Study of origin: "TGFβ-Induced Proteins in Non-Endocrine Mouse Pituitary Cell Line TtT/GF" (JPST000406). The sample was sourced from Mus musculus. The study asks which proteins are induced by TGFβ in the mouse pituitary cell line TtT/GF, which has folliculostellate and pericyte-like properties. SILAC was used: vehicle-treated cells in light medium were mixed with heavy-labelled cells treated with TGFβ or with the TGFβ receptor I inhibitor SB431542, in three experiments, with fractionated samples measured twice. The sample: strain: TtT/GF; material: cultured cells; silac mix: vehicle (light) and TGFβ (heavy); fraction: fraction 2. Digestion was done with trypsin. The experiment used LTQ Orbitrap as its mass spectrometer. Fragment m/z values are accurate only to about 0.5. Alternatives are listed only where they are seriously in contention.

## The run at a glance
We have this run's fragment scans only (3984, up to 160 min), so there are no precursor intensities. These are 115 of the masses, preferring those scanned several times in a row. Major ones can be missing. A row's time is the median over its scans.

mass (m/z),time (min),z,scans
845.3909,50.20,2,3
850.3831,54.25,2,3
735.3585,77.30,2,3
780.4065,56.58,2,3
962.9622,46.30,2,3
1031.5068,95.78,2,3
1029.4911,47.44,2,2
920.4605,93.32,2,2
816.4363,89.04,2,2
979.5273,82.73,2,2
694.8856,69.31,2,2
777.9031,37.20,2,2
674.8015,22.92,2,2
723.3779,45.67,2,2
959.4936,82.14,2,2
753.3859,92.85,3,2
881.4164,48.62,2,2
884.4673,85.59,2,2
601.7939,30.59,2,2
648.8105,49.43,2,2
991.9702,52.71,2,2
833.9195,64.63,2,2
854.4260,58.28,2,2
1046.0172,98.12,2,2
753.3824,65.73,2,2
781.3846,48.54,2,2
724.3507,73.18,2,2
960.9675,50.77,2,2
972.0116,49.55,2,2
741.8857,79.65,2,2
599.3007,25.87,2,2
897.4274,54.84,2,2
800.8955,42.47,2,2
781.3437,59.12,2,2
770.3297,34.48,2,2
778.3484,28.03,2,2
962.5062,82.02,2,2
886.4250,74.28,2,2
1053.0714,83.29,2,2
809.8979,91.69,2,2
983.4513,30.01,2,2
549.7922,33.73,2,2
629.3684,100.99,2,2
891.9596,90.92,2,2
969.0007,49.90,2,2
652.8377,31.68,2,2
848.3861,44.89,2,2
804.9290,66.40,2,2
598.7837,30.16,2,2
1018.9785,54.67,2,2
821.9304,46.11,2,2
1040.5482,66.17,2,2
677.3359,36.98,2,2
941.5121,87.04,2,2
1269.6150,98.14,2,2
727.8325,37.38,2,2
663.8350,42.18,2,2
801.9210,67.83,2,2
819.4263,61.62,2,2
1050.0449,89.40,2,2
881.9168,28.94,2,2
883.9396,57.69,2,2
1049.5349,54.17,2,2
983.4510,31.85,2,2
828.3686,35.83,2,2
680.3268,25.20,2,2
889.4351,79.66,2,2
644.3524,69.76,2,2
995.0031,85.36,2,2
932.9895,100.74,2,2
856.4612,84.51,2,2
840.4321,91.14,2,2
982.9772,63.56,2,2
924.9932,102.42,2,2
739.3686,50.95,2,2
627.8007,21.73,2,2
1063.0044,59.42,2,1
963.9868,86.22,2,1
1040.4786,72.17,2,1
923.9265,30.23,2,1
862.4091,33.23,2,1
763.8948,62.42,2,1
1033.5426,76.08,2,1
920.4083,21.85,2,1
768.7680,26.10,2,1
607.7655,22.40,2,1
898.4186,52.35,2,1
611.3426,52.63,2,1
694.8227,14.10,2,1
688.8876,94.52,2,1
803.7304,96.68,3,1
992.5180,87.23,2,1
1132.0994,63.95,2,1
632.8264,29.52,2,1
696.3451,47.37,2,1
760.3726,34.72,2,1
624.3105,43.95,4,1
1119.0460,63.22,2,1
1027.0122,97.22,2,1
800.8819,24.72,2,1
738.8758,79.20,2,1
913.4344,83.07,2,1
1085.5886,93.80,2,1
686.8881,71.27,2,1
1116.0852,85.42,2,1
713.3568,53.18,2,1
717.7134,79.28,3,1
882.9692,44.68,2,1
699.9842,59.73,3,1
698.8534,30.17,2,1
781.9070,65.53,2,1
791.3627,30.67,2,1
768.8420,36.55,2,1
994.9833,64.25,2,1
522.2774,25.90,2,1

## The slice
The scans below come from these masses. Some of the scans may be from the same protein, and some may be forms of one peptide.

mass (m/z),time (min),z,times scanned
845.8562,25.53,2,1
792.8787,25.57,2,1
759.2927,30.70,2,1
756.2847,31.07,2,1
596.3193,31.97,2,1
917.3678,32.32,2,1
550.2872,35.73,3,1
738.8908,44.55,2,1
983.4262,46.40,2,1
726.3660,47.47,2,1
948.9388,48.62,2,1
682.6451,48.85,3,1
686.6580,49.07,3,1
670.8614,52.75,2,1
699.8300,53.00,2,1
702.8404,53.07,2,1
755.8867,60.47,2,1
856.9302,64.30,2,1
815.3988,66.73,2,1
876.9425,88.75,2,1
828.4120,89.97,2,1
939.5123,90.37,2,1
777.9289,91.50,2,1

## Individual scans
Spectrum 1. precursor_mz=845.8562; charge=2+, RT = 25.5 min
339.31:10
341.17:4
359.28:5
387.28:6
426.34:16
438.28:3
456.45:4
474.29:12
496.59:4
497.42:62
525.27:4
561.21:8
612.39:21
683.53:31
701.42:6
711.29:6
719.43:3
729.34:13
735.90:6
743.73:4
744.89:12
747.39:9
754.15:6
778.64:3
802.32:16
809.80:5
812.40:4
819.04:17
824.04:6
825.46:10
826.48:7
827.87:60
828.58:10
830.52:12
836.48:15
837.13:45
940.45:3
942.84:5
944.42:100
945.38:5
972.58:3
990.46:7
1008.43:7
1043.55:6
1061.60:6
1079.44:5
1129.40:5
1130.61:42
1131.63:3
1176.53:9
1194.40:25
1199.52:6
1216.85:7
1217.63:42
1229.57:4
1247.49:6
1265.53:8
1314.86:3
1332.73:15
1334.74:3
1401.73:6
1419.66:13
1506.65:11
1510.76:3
Top hit: SPSSDSWTC[Carbamidomethyl]ADASTGR[Label:13C(6)] [very strong, 99%]
Fragment matches:
339.31,y(3)+
341.17,b(4)-H2O+
359.28,b(4)+
426.34,y(4)+
474.29,b(5)+
497.42,y(5)+
561.21,b(6)+
612.39,y(6)+
683.53,y(7)+
701.42,y(13)-H2O++
719.43,a(7)+
729.34,b(7)-H2O+
744.89,y(14)-H2O++
747.39,b(7)+
754.15,y(14)++
802.32,y(15)++
825.46,y(8)-H2O+
830.52,b(8)-H2O+
837.13,parent-H2O++
944.42,y(9)+
945.38,y(9)+ iso1
990.46,b(9)-H2O+
1008.43,b(9)+
1061.60,b(10)-H2O+
1079.44,b(10)+
1130.61,y(10)+
1131.63,y(10)+ iso1
1176.53,b(11)-H2O+
1194.40,b(11)+
1199.52,y(11)-H2O+
1217.63,y(11)+
1247.49,b(12)-H2O+
1265.53,b(12)+
1332.73,y(12)+
1401.73,y(13)-H2O+
1419.66,y(13)+
1506.65,y(14)+
1510.76,b(15)+

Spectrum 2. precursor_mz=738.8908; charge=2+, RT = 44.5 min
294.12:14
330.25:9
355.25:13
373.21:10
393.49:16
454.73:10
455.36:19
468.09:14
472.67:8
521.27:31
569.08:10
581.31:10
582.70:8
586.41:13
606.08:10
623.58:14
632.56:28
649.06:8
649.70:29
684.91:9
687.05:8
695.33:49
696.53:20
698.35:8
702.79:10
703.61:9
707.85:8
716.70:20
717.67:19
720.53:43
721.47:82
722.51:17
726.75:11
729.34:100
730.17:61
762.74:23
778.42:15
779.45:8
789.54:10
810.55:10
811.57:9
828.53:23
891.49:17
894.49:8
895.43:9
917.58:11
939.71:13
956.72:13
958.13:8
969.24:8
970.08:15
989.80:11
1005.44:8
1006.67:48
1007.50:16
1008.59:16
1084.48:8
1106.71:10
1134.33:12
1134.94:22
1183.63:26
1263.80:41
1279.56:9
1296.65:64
Top hit: NVEQDELQQVIR[Label:13C(6)] [very strong, 99%]
Fragment matches:
393.49,y(3)+
521.27,y(4)+
586.41,b(5)+
632.56,y(10)++ or y(5)-NH3+
649.70,y(5)+
698.35,b(6)-NH3+
762.74,y(6)+
810.55,b(7)-H2O+
828.53,b(7)+
891.49,y(7)+
956.72,b(8)+
1006.67,y(8)+
1007.50,y(8)+ iso1
1084.48,b(9)+
1134.94,y(9)+
1183.63,b(10)+
1263.80,y(10)+
1296.65,b(11)+

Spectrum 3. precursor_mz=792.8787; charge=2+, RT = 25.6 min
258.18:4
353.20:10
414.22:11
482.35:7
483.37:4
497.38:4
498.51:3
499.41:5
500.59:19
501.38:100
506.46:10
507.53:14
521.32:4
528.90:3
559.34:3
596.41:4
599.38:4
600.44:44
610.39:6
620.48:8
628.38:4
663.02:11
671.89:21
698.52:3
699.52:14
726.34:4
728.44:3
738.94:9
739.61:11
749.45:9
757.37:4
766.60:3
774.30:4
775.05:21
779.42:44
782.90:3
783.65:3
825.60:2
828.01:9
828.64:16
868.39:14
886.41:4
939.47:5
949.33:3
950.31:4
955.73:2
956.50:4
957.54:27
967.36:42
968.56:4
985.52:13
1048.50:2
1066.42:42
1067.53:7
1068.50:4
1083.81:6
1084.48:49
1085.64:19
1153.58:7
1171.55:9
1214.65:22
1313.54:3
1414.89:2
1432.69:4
Top hit: ELQEQEEVVSC[Carbamidomethyl]TK[Label:13C(6)] [very strong, 99%]
Fragment matches:
353.20,b(3)-H2O+
414.22,y(3)+
482.35,b(4)-H2O+
500.59,b(4)+
501.38,y(4)+
600.44,y(5)+
610.39,b(5)-H2O+
628.38,b(5)+
663.02,y(11)-H2O++
671.89,y(11)++
699.52,y(6)+
728.44,y(12)++
757.37,b(6)+
828.64,y(7)+
868.39,b(7)-H2O+
886.41,b(7)+
939.47,y(8)-H2O+
957.54,y(8)+
967.36,b(8)-H2O+
985.52,b(8)+
1066.42,b(9)-H2O+
1084.48,b(9)+
1153.58,b(10)-H2O+
1171.55,b(10)+
1214.65,y(10)+
1313.54,b(11)-H2O+
1414.89,b(12)-H2O+
1432.69,b(12)+

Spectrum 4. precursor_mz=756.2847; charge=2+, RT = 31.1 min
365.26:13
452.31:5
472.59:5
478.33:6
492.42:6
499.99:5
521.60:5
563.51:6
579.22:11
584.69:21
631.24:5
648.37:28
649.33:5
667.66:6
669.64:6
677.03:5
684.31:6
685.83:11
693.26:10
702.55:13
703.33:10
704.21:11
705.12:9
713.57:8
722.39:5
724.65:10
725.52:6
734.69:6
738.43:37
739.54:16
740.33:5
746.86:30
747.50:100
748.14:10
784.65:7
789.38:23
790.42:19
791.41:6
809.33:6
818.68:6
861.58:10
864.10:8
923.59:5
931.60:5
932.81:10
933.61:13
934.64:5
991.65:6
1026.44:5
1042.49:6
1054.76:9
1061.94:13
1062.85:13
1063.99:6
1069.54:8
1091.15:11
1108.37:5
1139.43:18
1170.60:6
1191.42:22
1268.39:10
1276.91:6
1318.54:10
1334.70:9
Top hit: C[Carbamidomethyl]C[Carbamidomethyl]EEWVC[Carbamidomethyl]DEPK [very strong, 99%]
Fragment matches:
579.22,b(4)+
631.24,y(5)-NH3+
648.37,y(5)+
649.33,y(5)+ iso1
933.61,y(7)+
934.64,y(7)+ iso1
1139.43,b(8)+
1191.42,y(9)+
1268.39,b(9)+

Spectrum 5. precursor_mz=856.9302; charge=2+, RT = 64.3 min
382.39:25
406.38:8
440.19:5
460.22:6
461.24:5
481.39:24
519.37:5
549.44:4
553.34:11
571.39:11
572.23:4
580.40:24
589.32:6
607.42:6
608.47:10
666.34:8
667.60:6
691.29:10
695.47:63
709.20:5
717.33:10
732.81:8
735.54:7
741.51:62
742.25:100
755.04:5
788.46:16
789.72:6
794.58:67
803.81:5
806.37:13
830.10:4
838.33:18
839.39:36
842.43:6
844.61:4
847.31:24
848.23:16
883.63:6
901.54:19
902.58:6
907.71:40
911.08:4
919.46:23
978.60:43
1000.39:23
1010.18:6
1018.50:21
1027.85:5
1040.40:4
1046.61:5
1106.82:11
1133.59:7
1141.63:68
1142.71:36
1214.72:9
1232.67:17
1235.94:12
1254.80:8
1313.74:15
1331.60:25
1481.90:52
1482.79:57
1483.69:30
Top hit: GFGTDEQAIVDVVSNR[Label:13C(6)] [very strong, 99%]
Fragment matches:
382.39,y(3)+
460.22,b(5)-H2O+
481.39,y(4)+
580.40,y(5)+
589.32,b(6)-H2O+
607.42,b(6)+
695.47,y(6)+
717.33,b(7)-H2O+
735.54,b(7)+
755.04,y(14)++
788.46,b(8)-H2O+
794.58,y(7)+
806.37,b(8)+
901.54,b(9)-H2O+
907.71,y(8)+
919.46,b(9)+
978.60,y(9)+
1000.39,b(10)-H2O+
1018.50,b(10)+
1106.82,y(10)+
1133.59,b(11)+
1214.72,b(12)-H2O+
1232.67,b(12)+
1235.94,y(11)+
1313.74,b(13)-H2O+
1331.60,b(13)+

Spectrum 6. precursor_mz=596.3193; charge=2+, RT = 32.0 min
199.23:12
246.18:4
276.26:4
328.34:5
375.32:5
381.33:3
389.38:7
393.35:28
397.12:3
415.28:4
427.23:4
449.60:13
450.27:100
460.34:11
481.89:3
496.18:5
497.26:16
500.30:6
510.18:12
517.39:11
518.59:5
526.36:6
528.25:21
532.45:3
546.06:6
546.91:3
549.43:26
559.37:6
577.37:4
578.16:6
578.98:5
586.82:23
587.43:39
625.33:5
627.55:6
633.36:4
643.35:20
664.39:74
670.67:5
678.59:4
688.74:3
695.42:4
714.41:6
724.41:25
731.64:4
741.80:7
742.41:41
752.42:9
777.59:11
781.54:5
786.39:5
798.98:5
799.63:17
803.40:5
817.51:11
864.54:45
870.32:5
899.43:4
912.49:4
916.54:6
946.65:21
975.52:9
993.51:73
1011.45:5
Top hit: FQLLGEDTLR [weak, 40%]
Fragment matches:
276.26,b(2)+
393.35,y(7)-H2O++
559.37,b(5)+
587.43,parent-H2O++
633.36,y(5)+
899.43,y(8)-NH3+
916.54,y(8)+

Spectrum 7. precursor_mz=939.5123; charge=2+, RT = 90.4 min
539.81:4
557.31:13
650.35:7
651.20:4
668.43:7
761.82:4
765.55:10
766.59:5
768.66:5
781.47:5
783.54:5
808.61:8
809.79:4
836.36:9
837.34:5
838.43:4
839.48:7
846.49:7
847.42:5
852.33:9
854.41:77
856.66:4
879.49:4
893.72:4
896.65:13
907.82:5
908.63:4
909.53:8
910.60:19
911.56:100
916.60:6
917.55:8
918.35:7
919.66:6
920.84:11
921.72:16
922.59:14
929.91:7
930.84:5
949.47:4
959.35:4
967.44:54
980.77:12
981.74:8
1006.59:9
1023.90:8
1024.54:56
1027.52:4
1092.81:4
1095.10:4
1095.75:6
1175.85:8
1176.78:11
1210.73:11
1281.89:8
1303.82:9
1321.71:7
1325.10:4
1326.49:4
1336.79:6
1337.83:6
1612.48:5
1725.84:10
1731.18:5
Top hit: ELLQLADALGPSIC[Carbamidomethyl]MLK[Label:13C(6)] [very strong, 99%]
Fragment matches:
557.31,y(4)+
650.35,b(6)-H2O+
668.43,b(6)+
783.54,b(7)+
836.36,b(8)-H2O+ or y(7)-H2O+
854.41,y(7)+ or b(8)+
911.56,y(8)+
949.47,b(9)-H2O+
967.44,b(9)+
1006.59,b(10)-H2O+ or y(9)-H2O+
1024.54,y(9)+
1210.73,y(11)+
1303.82,b(13)-H2O+
1321.71,b(13)+
1725.84,b(16)+

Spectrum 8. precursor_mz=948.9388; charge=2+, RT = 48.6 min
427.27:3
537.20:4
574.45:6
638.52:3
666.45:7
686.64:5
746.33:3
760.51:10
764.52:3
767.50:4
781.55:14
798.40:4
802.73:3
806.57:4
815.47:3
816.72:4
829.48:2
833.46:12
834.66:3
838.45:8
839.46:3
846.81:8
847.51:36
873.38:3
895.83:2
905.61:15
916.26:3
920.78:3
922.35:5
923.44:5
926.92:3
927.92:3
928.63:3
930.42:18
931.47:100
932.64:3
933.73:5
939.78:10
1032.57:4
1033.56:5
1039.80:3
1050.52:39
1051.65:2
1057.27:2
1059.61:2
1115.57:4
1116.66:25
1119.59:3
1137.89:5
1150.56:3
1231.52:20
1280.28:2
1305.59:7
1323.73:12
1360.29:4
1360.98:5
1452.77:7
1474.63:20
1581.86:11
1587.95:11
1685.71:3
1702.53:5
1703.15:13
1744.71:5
Top hit: GHDLNEDGLVSWEEYK[Label:13C(6)] [very strong, 99%]
Fragment matches:
427.27,y(3)-H2O+
574.45,y(4)+
638.52,a(6)+
666.45,b(6)+
760.51,y(5)+
764.52,b(7)-NH3+
781.55,b(7)+
829.48,y(6)-H2O+
838.45,b(8)+
839.46,b(8)+ iso1
847.51,y(6)+
920.78,y(15)++
928.63,y(7)-H2O+
939.78,parent-H2O++
1032.57,b(10)-H2O+
1033.56,b(10)-NH3+
1050.52,b(10)+
1051.65,b(10)+ iso1
1059.61,y(8)+
1116.66,y(9)+
1119.59,b(11)-H2O+
1323.73,b(12)+
1452.77,b(13)+
1474.63,y(12)+
1581.86,b(14)+
1587.95,y(13)+

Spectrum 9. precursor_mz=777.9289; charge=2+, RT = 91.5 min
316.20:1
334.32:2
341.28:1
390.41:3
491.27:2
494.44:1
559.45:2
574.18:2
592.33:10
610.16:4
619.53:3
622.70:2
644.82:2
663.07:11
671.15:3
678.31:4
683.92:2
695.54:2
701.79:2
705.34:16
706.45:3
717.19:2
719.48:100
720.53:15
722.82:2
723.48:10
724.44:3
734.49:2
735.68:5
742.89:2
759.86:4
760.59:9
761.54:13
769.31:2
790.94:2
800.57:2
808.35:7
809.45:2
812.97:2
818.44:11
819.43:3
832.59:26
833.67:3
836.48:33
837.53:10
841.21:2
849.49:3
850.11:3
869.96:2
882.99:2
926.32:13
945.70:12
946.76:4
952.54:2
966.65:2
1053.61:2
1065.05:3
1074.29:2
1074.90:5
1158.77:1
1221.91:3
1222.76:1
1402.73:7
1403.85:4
Top hit: EGFFELIPQDLIK[Label:13C(6)] [very strong, 99%]
Fragment matches:
334.32,b(3)+
592.33,b(5)-H2O+
610.16,b(5)+
705.34,b(6)-H2O+
706.45,b(6)-H2O+ iso1
719.48,y(6)+
720.53,y(6)+ iso1
723.48,b(6)+
724.44,b(6)+ iso1
818.44,b(7)-H2O+
819.43,b(7)-H2O+ iso1
832.59,y(7)+
833.67,y(7)+ iso1
836.48,b(7)+
837.53,b(7)+ iso1
945.70,y(8)+
946.76,y(8)+ iso1
1074.90,y(9)+
1221.91,y(10)+
1222.76,y(10)+ iso1
1402.73,b(12)+
1403.85,b(12)+ iso1

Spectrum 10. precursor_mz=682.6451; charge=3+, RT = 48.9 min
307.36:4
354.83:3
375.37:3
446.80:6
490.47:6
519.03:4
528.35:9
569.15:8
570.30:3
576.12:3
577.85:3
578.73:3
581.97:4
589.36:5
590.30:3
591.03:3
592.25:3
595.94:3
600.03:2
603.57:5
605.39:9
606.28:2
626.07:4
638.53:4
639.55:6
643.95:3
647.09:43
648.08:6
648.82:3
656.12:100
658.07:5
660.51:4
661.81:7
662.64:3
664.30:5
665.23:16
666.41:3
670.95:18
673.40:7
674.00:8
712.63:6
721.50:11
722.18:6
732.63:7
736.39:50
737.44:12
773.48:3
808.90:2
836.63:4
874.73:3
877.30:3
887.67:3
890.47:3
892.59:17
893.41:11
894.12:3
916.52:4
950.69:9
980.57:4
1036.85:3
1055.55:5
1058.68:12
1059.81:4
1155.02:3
Top hit: FKDDVMPGTYC[Carbamidomethyl]EIDLDK [very strong, 99%]
Fragment matches:
375.37,y(3)+
490.47,y(4)+
528.35,y(8)++
569.15,b(10)-H2O++
603.57,y(5)+
605.39,b(5)+
606.28,b(5)+ iso1
647.09,y(11)-H2O++
656.12,y(11)++
658.07,b(11)++
721.50,y(12)++
732.63,y(6)+
736.39,b(6)+
737.44,b(6)+ iso1
836.63,b(14)++
890.47,b(8)+
892.59,y(7)+
893.41,y(7)+ iso1
1055.55,y(8)+

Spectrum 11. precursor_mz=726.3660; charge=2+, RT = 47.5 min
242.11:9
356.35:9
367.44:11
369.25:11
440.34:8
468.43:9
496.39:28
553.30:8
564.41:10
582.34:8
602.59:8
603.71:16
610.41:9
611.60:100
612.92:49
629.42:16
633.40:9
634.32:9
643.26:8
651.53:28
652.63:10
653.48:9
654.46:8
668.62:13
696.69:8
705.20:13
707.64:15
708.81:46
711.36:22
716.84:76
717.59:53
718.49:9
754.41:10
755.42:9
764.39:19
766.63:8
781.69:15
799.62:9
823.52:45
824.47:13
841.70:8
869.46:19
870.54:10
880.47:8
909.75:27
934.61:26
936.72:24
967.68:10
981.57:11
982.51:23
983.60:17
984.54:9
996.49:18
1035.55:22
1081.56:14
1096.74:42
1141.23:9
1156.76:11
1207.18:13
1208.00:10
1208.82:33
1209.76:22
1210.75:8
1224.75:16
Top hit: NLQC[Carbamidomethyl]LVIDEADR[Label:13C(6)] [very strong, 99%]
Fragment matches:
356.35,b(3)+
367.44,y(3)+
496.39,y(4)+
611.60,y(5)+
612.92,y(10)++
629.42,b(5)+
717.59,parent-H2O++
823.52,y(7)+
824.47,y(7)+ iso1
841.70,b(7)+
936.72,y(8)+
1096.74,y(9)+
1156.76,b(10)+
1224.75,y(10)+

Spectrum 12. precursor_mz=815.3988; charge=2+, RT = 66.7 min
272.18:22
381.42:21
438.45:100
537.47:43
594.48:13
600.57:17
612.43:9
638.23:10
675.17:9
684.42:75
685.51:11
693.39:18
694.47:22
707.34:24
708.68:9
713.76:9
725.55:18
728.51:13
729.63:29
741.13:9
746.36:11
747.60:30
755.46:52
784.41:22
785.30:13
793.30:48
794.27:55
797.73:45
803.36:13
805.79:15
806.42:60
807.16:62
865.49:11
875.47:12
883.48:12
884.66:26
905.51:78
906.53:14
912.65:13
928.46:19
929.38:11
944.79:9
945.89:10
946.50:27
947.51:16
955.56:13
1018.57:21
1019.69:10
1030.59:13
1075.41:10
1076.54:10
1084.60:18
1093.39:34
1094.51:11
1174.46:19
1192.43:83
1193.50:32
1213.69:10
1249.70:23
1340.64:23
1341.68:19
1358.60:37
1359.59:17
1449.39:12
Top hit: AMTLEEAEAFVGAER[Label:13C(6)] [very strong, 99%]
Fragment matches:
381.42,y(3)+
438.45,y(4)+
537.47,y(5)+
675.17,b(6)+
684.42,y(6)+
685.51,y(6)+ iso1
728.51,b(7)-H2O+
746.36,b(7)+
755.46,y(7)+
806.42,parent-H2O++
875.47,b(8)+
884.66,y(8)+
928.46,b(9)-H2O+
929.38,b(9)-H2O+ iso1
946.50,b(9)+
947.51,b(9)+ iso1
955.56,y(9)+
1075.41,b(10)-H2O+
1084.60,y(10)+
1093.39,b(10)+
1094.51,b(10)+ iso1
1192.43,b(11)+
1193.50,b(11)+ iso1
1213.69,y(11)+
1249.70,b(12)+

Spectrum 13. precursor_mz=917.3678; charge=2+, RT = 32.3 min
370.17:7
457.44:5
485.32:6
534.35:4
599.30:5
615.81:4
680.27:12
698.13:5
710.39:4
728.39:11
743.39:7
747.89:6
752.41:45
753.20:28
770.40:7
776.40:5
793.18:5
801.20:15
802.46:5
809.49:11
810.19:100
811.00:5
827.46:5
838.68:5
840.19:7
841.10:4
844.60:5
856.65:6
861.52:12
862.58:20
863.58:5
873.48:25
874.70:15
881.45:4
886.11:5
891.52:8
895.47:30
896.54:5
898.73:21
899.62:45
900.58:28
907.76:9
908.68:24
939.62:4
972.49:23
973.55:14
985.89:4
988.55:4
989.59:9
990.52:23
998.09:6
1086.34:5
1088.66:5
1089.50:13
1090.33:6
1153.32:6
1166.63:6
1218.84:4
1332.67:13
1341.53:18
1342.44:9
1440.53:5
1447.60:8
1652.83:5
Top hit: WAEDNEVQNC[Carbamidomethyl]MSC[Carbamidomethyl]GK[Label:13C(6)] [very strong, 99%]
Fragment matches:
457.44,y(4)+
599.30,b(5)-NH3+
728.39,b(6)-NH3+
827.46,b(7)-NH3+
862.58,y(7)+
863.58,y(7)+ iso1
908.68,parent-H2O++
972.49,b(8)+
973.55,b(8)+ iso1
990.52,y(8)+
1089.50,y(9)+
1090.33,y(9)+ iso1
1332.67,y(11)+

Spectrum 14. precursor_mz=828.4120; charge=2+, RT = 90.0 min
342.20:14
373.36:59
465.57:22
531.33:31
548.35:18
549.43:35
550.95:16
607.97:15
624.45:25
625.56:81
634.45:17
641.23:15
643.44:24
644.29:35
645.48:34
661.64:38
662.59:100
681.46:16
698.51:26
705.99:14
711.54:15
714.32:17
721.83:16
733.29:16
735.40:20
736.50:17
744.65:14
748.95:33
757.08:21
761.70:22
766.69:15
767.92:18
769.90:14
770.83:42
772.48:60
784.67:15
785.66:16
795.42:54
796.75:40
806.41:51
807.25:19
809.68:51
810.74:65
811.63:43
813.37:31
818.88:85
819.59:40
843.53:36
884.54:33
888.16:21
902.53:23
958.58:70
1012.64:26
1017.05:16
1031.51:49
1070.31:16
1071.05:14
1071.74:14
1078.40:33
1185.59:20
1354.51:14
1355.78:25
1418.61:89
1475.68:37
Top hit: GVLEDALDAFC[Carbamidomethyl]QVGR[Label:13C(6)] [very strong, 99%]
Fragment matches:
465.57,y(4)+
625.56,y(5)+
698.51,b(7)+
772.48,y(6)+
813.37,b(8)+
819.59,parent-H2O++
843.53,y(7)+
884.54,b(9)+
958.58,y(8)+
1031.51,b(10)+
1071.74,y(9)+
1418.61,b(13)+
1475.68,b(14)+

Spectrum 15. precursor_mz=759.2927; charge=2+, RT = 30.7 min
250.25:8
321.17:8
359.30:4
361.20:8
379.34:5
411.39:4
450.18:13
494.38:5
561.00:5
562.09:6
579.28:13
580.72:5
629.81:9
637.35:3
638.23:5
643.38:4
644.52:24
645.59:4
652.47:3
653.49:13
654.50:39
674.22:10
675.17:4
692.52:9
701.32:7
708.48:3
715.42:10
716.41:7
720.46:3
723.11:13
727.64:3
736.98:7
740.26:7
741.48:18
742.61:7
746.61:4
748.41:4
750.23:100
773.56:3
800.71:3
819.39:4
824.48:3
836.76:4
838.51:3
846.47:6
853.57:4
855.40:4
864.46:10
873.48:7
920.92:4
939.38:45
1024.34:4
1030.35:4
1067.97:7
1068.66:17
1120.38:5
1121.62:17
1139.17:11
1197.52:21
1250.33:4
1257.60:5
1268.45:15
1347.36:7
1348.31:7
Against scan 4, the neutral mass is about 6.02 Da heavier. The peaks in common include scan 4's b(4)+, b(8)+ and b(9)+. Moved by the same mass: scan 4's y(5)+ to 654.50, y(7)+ to 939.38, y(9)+ to 1197.52.
Top hit: C[Carbamidomethyl]C[Carbamidomethyl]EEWVC[Carbamidomethyl]DEPK[Label:13C(6)] [very strong, 99%]
Fragment matches:
250.25,y(2)+
321.17,b(2)+
361.20,y(3)-H2O+
379.34,y(3)+
450.18,b(3)+
494.38,y(4)+
579.28,b(4)+
637.35,y(5)-NH3+
654.50,y(5)+
750.23,parent-H2O++
846.47,b(6)-H2O+
864.46,b(6)+
939.38,y(7)+
1024.34,b(7)+
1068.66,y(8)+
1139.17,b(8)+
1197.52,y(9)+
1250.33,b(9)-H2O+
1268.45,b(9)+
1347.36,b(10)-H2O+
1348.31,b(10)-H2O+ iso1

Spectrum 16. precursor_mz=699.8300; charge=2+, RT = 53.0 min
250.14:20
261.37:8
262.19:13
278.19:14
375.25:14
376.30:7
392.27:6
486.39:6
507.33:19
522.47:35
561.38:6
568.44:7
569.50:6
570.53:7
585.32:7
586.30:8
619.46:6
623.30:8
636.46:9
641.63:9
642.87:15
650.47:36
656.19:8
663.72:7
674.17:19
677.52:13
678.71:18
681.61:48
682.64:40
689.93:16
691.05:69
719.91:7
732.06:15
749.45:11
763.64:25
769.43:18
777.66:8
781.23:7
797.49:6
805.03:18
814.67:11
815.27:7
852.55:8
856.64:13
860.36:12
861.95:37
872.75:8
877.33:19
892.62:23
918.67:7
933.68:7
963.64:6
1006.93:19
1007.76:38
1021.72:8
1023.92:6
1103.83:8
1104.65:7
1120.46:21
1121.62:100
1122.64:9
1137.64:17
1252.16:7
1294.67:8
Top hit: NYNDELQFLDK [very strong, 99%]
Fragment matches:
250.14,a(2)+
262.19,y(2)+
278.19,b(2)+
375.25,b(3)-NH3+ or y(3)+
392.27,b(3)+
507.33,b(4)+
522.47,y(4)+
561.38,y(9)++
636.46,b(5)+
642.87,y(10)++
650.47,y(5)+
691.05,parent-H2O++
749.45,b(6)+
763.64,y(6)+
860.36,b(7)-NH3+
892.62,y(7)+
1007.76,y(8)+
1121.62,y(9)+
1122.64,y(9)+ iso1
1137.64,b(9)+

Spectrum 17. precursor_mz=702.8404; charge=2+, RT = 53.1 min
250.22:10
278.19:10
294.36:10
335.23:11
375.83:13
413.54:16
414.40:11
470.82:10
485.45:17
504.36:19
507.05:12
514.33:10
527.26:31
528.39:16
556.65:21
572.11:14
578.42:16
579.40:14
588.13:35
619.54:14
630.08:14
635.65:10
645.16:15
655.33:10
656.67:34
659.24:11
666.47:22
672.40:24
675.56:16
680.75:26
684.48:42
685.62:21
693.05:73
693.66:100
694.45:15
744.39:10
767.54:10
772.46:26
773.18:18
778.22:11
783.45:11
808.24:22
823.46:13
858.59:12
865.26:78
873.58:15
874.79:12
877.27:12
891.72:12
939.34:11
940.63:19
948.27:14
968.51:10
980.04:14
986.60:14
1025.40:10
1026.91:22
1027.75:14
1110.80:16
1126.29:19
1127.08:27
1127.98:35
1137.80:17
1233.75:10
Compared with scan 16, this peptide measures about 6.02 Da heavier. Recurring here: that scan's b(2)+ and b(9)+. Shifted by that mass: scan 16's y(5)+ to 656.67, y(9)+ to 1127.98.
Top hit: NYNDELQFLDK[Label:13C(6)] [strong, 95%]
Fragment matches:
250.22,a(2)+
278.19,b(2)+
656.67,y(5)+
693.66,parent-H2O++
1110.80,y(9)-NH3+
1127.98,y(9)+
1137.80,b(9)+

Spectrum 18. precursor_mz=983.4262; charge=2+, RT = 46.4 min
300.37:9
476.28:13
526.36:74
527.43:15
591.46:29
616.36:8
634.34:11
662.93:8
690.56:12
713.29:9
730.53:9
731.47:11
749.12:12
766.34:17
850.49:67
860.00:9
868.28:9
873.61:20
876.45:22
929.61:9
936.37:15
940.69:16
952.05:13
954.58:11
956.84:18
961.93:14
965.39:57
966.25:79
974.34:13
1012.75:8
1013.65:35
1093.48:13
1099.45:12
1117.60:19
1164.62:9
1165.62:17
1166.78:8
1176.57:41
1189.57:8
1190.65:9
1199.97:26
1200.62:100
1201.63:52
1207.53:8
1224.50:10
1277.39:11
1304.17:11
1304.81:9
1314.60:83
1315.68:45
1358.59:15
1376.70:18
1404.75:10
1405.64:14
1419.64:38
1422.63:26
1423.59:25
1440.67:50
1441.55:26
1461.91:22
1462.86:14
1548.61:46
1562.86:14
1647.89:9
Top hit: SQSTTFNPDDMSEPEFK[Label:13C(6)] [very strong, 99%]
Fragment matches:
300.37,y(2)+
526.36,y(4)+
527.43,y(4)+ iso1
634.34,b(6)-H2O+
731.47,y(12)++
766.34,b(7)+
873.61,y(7)+
974.34,parent-H2O++
1093.48,b(10)+
1200.62,y(10)+
1201.63,y(10)+ iso1
1207.53,b(11)-NH3+
1224.50,b(11)+
1314.60,y(11)+
1315.68,y(11)+ iso1
1422.63,b(13)-H2O+
1440.67,b(13)+
1441.55,b(13)+ iso1
1562.86,y(13)+

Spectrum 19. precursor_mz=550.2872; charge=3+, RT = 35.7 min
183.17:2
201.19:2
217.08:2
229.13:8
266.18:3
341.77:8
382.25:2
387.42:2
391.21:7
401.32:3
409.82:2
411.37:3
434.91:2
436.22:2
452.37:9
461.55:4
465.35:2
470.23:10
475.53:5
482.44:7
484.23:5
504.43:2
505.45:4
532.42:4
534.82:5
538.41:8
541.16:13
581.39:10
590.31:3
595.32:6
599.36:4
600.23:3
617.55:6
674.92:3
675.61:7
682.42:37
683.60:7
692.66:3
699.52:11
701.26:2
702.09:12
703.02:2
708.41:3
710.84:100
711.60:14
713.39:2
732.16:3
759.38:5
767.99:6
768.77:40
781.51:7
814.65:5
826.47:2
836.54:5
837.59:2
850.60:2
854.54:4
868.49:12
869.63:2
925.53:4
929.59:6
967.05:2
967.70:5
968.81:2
Top hit: IDADK[Label:13C(6)]DGFVTEGELK[Label:13C(6)] [very strong, 99%]
Fragment matches:
229.13,b(2)+
266.18,y(2)+
341.77,y(6)++
391.21,y(7)++
452.37,y(4)+
534.82,b(10)++
581.39,y(5)+
599.36,b(11)++
675.61,y(12)++
682.42,y(6)+
683.60,y(6)+ iso1
702.09,y(13)-H2O++
710.84,y(13)++
768.77,y(14)++
781.51,y(7)+
868.49,b(8)+
869.63,b(8)+ iso1

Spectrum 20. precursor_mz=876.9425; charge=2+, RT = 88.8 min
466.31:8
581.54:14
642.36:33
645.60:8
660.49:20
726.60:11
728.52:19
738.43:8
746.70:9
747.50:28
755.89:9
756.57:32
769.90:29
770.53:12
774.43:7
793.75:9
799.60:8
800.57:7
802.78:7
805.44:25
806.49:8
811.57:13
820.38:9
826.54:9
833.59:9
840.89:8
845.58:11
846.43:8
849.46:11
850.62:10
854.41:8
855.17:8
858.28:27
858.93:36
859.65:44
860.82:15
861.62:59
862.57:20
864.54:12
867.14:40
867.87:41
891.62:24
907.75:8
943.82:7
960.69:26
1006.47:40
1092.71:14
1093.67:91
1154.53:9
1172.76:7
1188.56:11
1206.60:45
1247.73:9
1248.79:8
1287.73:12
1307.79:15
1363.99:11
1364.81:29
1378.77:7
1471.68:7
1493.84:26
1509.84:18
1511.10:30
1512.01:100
Top hit: IQFGTLSDYFDALEK[Label:13C(6)] [very strong, 99%]
Fragment matches:
466.31,y(4)+
581.54,y(5)+
645.60,y(11)-H2O++
660.49,b(6)+
728.52,y(6)+
747.50,b(7)+
756.57,y(13)++
845.58,b(8)-NH3+
846.43,b(8)-NH3+ iso1
867.87,parent-H2O++
891.62,y(7)+
1006.47,y(8)+
1093.67,y(9)+
1172.76,b(10)+
1206.60,y(10)+
1287.73,b(11)+
1307.79,y(11)+
1364.81,y(12)+
1471.68,b(13)+
1493.84,y(13)-H2O+
1512.01,y(13)+

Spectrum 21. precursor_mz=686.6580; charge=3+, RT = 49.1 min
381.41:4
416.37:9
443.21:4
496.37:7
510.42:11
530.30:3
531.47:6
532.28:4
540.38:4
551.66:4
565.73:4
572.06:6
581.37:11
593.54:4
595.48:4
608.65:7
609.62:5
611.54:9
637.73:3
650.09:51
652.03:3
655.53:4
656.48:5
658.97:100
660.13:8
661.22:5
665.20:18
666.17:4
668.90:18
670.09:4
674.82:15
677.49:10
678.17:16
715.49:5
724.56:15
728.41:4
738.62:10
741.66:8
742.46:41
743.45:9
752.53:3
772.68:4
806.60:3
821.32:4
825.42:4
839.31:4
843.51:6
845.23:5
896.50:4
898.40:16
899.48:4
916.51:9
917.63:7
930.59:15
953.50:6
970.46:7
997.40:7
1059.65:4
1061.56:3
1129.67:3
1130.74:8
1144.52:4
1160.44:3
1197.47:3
Top hit: FK[Label:13C(6)]DDVMPGTYC[Carbamidomethyl]EIDLDK[Label:13C(6)] [very strong, 99%]
Fragment matches:
381.41,y(3)+
496.37,y(4)+
531.47,y(8)++
611.54,b(5)+
650.09,y(11)-H2O++
658.97,y(11)++
724.56,y(12)++
738.62,y(6)+
742.46,b(6)+
743.45,b(6)+ iso1
896.50,b(8)+
898.40,y(7)+
899.48,y(7)+ iso1
953.50,b(16)++
1061.56,y(8)+

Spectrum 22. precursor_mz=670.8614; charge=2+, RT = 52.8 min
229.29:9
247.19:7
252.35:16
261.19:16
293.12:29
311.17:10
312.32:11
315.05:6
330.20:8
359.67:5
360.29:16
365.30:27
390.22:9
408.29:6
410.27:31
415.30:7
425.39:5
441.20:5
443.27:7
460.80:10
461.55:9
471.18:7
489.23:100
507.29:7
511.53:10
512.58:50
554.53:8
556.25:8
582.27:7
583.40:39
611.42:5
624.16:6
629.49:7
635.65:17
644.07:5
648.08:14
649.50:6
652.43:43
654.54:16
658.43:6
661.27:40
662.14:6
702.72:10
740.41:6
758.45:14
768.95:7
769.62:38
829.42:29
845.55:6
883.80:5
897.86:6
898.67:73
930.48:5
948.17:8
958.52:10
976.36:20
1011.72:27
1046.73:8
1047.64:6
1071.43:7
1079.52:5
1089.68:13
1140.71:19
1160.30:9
Top hit: ISEIEDAAFLAR[Label:13C(6)] [very strong, 99%]
Fragment matches:
252.35,y(2)+
312.32,b(3)-H2O+
330.20,b(3)+
365.30,y(3)+
415.30,a(4)+
425.39,b(4)-H2O+
443.27,b(4)+
512.58,y(4)+
554.53,b(5)-H2O+
583.40,y(5)+
654.54,y(6)+
740.41,b(7)-H2O+
758.45,b(7)+
769.62,y(7)+
829.42,b(8)+
898.67,y(8)+
958.52,b(9)-H2O+
976.36,b(9)+
1011.72,y(9)+
1089.68,b(10)+
1140.71,y(10)+

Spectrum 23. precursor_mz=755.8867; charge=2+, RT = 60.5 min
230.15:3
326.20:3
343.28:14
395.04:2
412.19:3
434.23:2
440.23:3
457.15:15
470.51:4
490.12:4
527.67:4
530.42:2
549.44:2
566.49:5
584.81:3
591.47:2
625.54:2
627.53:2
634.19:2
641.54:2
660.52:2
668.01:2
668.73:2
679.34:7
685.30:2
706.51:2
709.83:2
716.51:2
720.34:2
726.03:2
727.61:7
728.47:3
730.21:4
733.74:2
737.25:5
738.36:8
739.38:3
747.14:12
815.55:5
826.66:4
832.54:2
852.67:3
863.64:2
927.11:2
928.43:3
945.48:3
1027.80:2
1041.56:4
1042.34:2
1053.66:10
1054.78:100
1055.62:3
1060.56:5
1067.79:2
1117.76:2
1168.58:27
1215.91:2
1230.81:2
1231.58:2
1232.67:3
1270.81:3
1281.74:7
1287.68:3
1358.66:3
Top hit: NDLNPMFLDQVAK[Label:13C(6)] [very strong, 99%]
Fragment matches:
230.15,b(2)+
326.20,b(3)-NH3+
343.28,b(3)+
440.23,b(4)-NH3+
457.15,b(4)+
549.44,y(5)-NH3+
566.49,y(5)+
641.54,y(11)++
679.34,y(6)+
685.30,b(6)+
747.14,parent-H2O++
826.66,y(7)+
928.43,b(8)-NH3+
945.48,b(8)+
1054.78,y(9)+
1055.62,y(9)+ iso1
1060.56,b(9)+
1168.58,y(10)+
1281.74,y(11)+
1287.68,b(11)+
1358.66,b(12)+

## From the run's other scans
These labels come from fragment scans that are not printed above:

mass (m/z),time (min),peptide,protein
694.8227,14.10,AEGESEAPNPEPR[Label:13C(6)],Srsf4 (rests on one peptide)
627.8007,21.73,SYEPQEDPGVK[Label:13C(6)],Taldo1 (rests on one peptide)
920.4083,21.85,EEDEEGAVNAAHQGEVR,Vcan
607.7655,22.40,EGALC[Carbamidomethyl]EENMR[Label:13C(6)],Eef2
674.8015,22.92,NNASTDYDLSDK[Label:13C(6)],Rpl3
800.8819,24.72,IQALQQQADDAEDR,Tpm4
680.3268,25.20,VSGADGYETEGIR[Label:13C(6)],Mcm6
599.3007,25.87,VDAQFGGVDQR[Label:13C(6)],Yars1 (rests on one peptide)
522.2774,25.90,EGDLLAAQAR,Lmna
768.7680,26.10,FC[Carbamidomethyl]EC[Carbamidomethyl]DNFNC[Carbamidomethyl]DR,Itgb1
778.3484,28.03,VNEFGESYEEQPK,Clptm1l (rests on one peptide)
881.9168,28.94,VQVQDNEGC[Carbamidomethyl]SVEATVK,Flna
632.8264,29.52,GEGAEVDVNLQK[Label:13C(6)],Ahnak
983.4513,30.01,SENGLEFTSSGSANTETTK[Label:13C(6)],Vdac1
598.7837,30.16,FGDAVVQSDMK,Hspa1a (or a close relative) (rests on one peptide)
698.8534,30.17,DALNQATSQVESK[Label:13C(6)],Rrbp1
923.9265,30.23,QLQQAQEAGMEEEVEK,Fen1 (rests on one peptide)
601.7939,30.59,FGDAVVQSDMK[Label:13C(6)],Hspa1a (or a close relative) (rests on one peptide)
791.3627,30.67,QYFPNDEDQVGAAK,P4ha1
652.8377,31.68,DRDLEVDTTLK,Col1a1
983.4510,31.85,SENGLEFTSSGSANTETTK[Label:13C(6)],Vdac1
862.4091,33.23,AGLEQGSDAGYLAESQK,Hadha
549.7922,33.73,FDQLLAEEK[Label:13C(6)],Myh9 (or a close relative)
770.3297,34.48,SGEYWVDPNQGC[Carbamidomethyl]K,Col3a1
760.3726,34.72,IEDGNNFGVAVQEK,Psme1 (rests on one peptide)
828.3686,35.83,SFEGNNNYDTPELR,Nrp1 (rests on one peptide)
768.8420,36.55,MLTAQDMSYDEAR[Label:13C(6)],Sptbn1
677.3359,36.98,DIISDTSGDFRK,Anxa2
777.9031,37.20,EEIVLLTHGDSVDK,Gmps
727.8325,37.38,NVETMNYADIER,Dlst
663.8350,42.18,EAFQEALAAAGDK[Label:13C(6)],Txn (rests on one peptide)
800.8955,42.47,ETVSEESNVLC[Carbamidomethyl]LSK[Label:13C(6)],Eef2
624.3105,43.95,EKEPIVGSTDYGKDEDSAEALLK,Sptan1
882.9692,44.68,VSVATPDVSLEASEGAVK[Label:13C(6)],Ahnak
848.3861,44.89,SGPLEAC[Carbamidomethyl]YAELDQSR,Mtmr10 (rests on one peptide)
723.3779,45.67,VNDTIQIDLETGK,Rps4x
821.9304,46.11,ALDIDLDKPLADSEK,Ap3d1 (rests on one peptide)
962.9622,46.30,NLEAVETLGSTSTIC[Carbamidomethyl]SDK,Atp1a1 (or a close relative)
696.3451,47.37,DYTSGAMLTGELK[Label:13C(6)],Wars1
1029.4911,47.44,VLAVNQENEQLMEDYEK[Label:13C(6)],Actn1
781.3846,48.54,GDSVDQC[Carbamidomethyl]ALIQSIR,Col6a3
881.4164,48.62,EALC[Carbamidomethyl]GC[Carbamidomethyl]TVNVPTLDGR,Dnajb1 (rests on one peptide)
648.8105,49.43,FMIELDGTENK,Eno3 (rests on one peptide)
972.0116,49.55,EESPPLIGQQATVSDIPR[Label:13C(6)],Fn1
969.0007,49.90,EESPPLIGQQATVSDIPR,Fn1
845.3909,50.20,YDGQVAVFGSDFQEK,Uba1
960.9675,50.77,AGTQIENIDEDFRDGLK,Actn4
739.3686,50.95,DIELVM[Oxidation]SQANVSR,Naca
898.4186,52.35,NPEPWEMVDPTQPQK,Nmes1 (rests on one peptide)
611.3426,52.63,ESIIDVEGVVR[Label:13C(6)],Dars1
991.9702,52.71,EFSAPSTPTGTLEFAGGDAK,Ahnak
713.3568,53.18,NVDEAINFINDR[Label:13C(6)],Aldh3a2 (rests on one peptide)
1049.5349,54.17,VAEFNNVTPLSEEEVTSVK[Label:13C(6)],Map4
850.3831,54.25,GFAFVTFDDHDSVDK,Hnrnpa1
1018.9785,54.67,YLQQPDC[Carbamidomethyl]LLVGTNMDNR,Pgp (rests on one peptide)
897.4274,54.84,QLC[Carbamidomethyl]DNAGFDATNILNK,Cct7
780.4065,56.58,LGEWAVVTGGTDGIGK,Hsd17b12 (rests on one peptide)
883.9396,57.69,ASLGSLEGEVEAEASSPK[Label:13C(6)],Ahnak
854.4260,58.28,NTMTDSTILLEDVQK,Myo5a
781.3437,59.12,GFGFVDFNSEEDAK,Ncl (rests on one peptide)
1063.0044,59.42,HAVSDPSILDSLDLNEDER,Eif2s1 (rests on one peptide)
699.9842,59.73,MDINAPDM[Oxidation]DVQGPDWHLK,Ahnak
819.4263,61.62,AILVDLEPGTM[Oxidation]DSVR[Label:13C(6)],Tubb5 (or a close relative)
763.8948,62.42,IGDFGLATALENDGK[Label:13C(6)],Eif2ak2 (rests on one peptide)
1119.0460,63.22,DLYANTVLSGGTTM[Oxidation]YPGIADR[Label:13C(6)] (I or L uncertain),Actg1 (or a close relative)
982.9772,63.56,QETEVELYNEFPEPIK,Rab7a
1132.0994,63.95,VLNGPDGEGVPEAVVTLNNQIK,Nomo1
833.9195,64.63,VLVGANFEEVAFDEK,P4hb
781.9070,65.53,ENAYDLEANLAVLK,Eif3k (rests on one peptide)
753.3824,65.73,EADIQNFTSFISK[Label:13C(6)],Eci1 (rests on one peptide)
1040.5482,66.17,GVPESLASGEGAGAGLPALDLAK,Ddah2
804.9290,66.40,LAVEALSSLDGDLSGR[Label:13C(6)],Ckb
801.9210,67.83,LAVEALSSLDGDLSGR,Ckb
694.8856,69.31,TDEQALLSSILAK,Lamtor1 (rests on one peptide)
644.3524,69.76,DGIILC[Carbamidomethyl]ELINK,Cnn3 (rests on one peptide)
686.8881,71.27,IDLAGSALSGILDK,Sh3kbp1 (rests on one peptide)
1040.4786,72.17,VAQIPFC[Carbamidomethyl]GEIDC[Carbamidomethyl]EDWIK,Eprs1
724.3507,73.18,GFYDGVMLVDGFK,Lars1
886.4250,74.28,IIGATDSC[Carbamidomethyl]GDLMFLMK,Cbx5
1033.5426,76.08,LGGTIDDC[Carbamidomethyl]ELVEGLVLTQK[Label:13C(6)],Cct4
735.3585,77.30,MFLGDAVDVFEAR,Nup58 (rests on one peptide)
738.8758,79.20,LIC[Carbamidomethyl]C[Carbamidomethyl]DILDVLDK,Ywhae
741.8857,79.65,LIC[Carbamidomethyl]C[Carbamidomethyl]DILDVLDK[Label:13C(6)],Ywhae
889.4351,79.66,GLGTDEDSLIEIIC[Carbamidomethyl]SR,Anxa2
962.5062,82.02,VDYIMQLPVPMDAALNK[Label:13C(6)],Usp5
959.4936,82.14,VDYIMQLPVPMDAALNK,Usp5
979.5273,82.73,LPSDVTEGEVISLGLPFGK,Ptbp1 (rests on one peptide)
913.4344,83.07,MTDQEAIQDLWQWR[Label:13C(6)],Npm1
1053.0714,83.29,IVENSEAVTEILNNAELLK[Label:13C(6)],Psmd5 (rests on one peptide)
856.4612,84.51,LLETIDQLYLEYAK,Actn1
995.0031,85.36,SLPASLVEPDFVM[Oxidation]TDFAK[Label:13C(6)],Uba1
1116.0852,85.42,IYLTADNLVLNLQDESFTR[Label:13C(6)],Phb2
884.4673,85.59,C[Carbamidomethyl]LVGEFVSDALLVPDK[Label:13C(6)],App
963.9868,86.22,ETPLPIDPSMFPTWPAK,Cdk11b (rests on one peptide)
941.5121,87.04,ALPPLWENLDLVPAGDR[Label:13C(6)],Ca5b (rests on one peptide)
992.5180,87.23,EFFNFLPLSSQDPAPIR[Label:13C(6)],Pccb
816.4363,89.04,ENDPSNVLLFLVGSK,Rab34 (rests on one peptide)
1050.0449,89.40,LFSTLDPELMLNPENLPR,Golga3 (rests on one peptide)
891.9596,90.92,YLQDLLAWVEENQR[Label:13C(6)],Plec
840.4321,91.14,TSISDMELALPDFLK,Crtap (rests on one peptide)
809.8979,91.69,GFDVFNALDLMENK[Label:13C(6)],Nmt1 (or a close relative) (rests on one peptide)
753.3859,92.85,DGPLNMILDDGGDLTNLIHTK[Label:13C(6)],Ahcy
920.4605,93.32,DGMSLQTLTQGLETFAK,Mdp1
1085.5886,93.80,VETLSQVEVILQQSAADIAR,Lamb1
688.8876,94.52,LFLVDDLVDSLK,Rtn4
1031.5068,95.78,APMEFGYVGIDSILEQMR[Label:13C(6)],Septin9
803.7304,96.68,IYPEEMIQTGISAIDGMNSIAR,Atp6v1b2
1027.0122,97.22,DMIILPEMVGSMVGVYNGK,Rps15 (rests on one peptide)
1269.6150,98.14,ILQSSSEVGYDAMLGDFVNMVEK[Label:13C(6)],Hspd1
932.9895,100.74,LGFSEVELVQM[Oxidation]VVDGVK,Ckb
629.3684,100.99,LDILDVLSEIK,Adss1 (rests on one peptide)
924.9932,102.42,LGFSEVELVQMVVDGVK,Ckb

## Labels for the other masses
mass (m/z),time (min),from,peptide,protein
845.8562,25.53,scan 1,SPSSDSWTC[Carbamidomethyl]ADASTGR[Label:13C(6)],Arfgap1
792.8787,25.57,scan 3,ELQEQEEVVSC[Carbamidomethyl]TK[Label:13C(6)],Eea1
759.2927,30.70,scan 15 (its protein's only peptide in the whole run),C[Carbamidomethyl]C[Carbamidomethyl]EEWVC[Carbamidomethyl]DEPK[Label:13C(6)],Ccn2 (rests on one peptide)
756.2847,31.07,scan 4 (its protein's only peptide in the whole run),C[Carbamidomethyl]C[Carbamidomethyl]EEWVC[Carbamidomethyl]DEPK,Ccn2 (rests on one peptide)
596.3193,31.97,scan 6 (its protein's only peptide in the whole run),FQLLGEDTLR (only a guess),"Rp1l1, if the peptide is right (rests on one peptide)"
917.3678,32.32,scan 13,WAEDNEVQNC[Carbamidomethyl]MSC[Carbamidomethyl]GK[Label:13C(6)],Eea1
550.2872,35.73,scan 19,IDADK[Label:13C(6)]DGFVTEGELK[Label:13C(6)],a variant or close relative of Calu
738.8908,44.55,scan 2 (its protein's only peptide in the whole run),NVEQDELQQVIR[Label:13C(6)],Itprid2 (rests on one peptide)
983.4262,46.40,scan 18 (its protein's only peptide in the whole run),SQSTTFNPDDMSEPEFK[Label:13C(6)],Ppfibp1 (rests on one peptide)
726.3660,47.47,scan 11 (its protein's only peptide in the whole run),NLQC[Carbamidomethyl]LVIDEADR[Label:13C(6)],Ddx18 (rests on one peptide)
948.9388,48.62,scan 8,GHDLNEDGLVSWEEYK[Label:13C(6)],Calu
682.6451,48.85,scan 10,FKDDVMPGTYC[Carbamidomethyl]EIDLDK,Tm9sf3
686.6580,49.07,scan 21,FK[Label:13C(6)]DDVMPGTYC[Carbamidomethyl]EIDLDK[Label:13C(6)],Tm9sf3
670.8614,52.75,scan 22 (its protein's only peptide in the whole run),ISEIEDAAFLAR[Label:13C(6)],Erlin1 (or a close relative) (rests on one peptide)
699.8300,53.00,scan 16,NYNDELQFLDK,Rtcb
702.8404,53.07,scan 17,NYNDELQFLDK[Label:13C(6)],Rtcb
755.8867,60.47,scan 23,NDLNPMFLDQVAK[Label:13C(6)],Plaa
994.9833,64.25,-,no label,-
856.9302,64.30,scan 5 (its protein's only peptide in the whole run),GFGTDEQAIVDVVSNR[Label:13C(6)],Anxa7 (rests on one peptide)
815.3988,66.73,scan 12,AMTLEEAEAFVGAER[Label:13C(6)],Plxnb2
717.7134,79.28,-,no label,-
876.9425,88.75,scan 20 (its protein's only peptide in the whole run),IQFGTLSDYFDALEK[Label:13C(6)],Man2a1 (rests on one peptide)
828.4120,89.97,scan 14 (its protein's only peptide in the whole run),GVLEDALDAFC[Carbamidomethyl]QVGR[Label:13C(6)],Slc35f6 (rests on one peptide)
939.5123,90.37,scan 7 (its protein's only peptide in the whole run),ELLQLADALGPSIC[Carbamidomethyl]MLK[Label:13C(6)],Umps (rests on one peptide)
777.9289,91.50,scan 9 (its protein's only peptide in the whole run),EGFFELIPQDLIK[Label:13C(6)],Nedd4 (rests on one peptide)
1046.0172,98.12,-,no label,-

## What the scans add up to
- Scans 3 and 13: 2 peptides of Early endosome antigen 1 (Eea1, Q8BL66). These scans cover residues 773-785 and 1349-1363 of its 1411 residues.
- Scans 8 and 19: 2 peptides of Calumenin (Calu, O35887) or of its close relatives.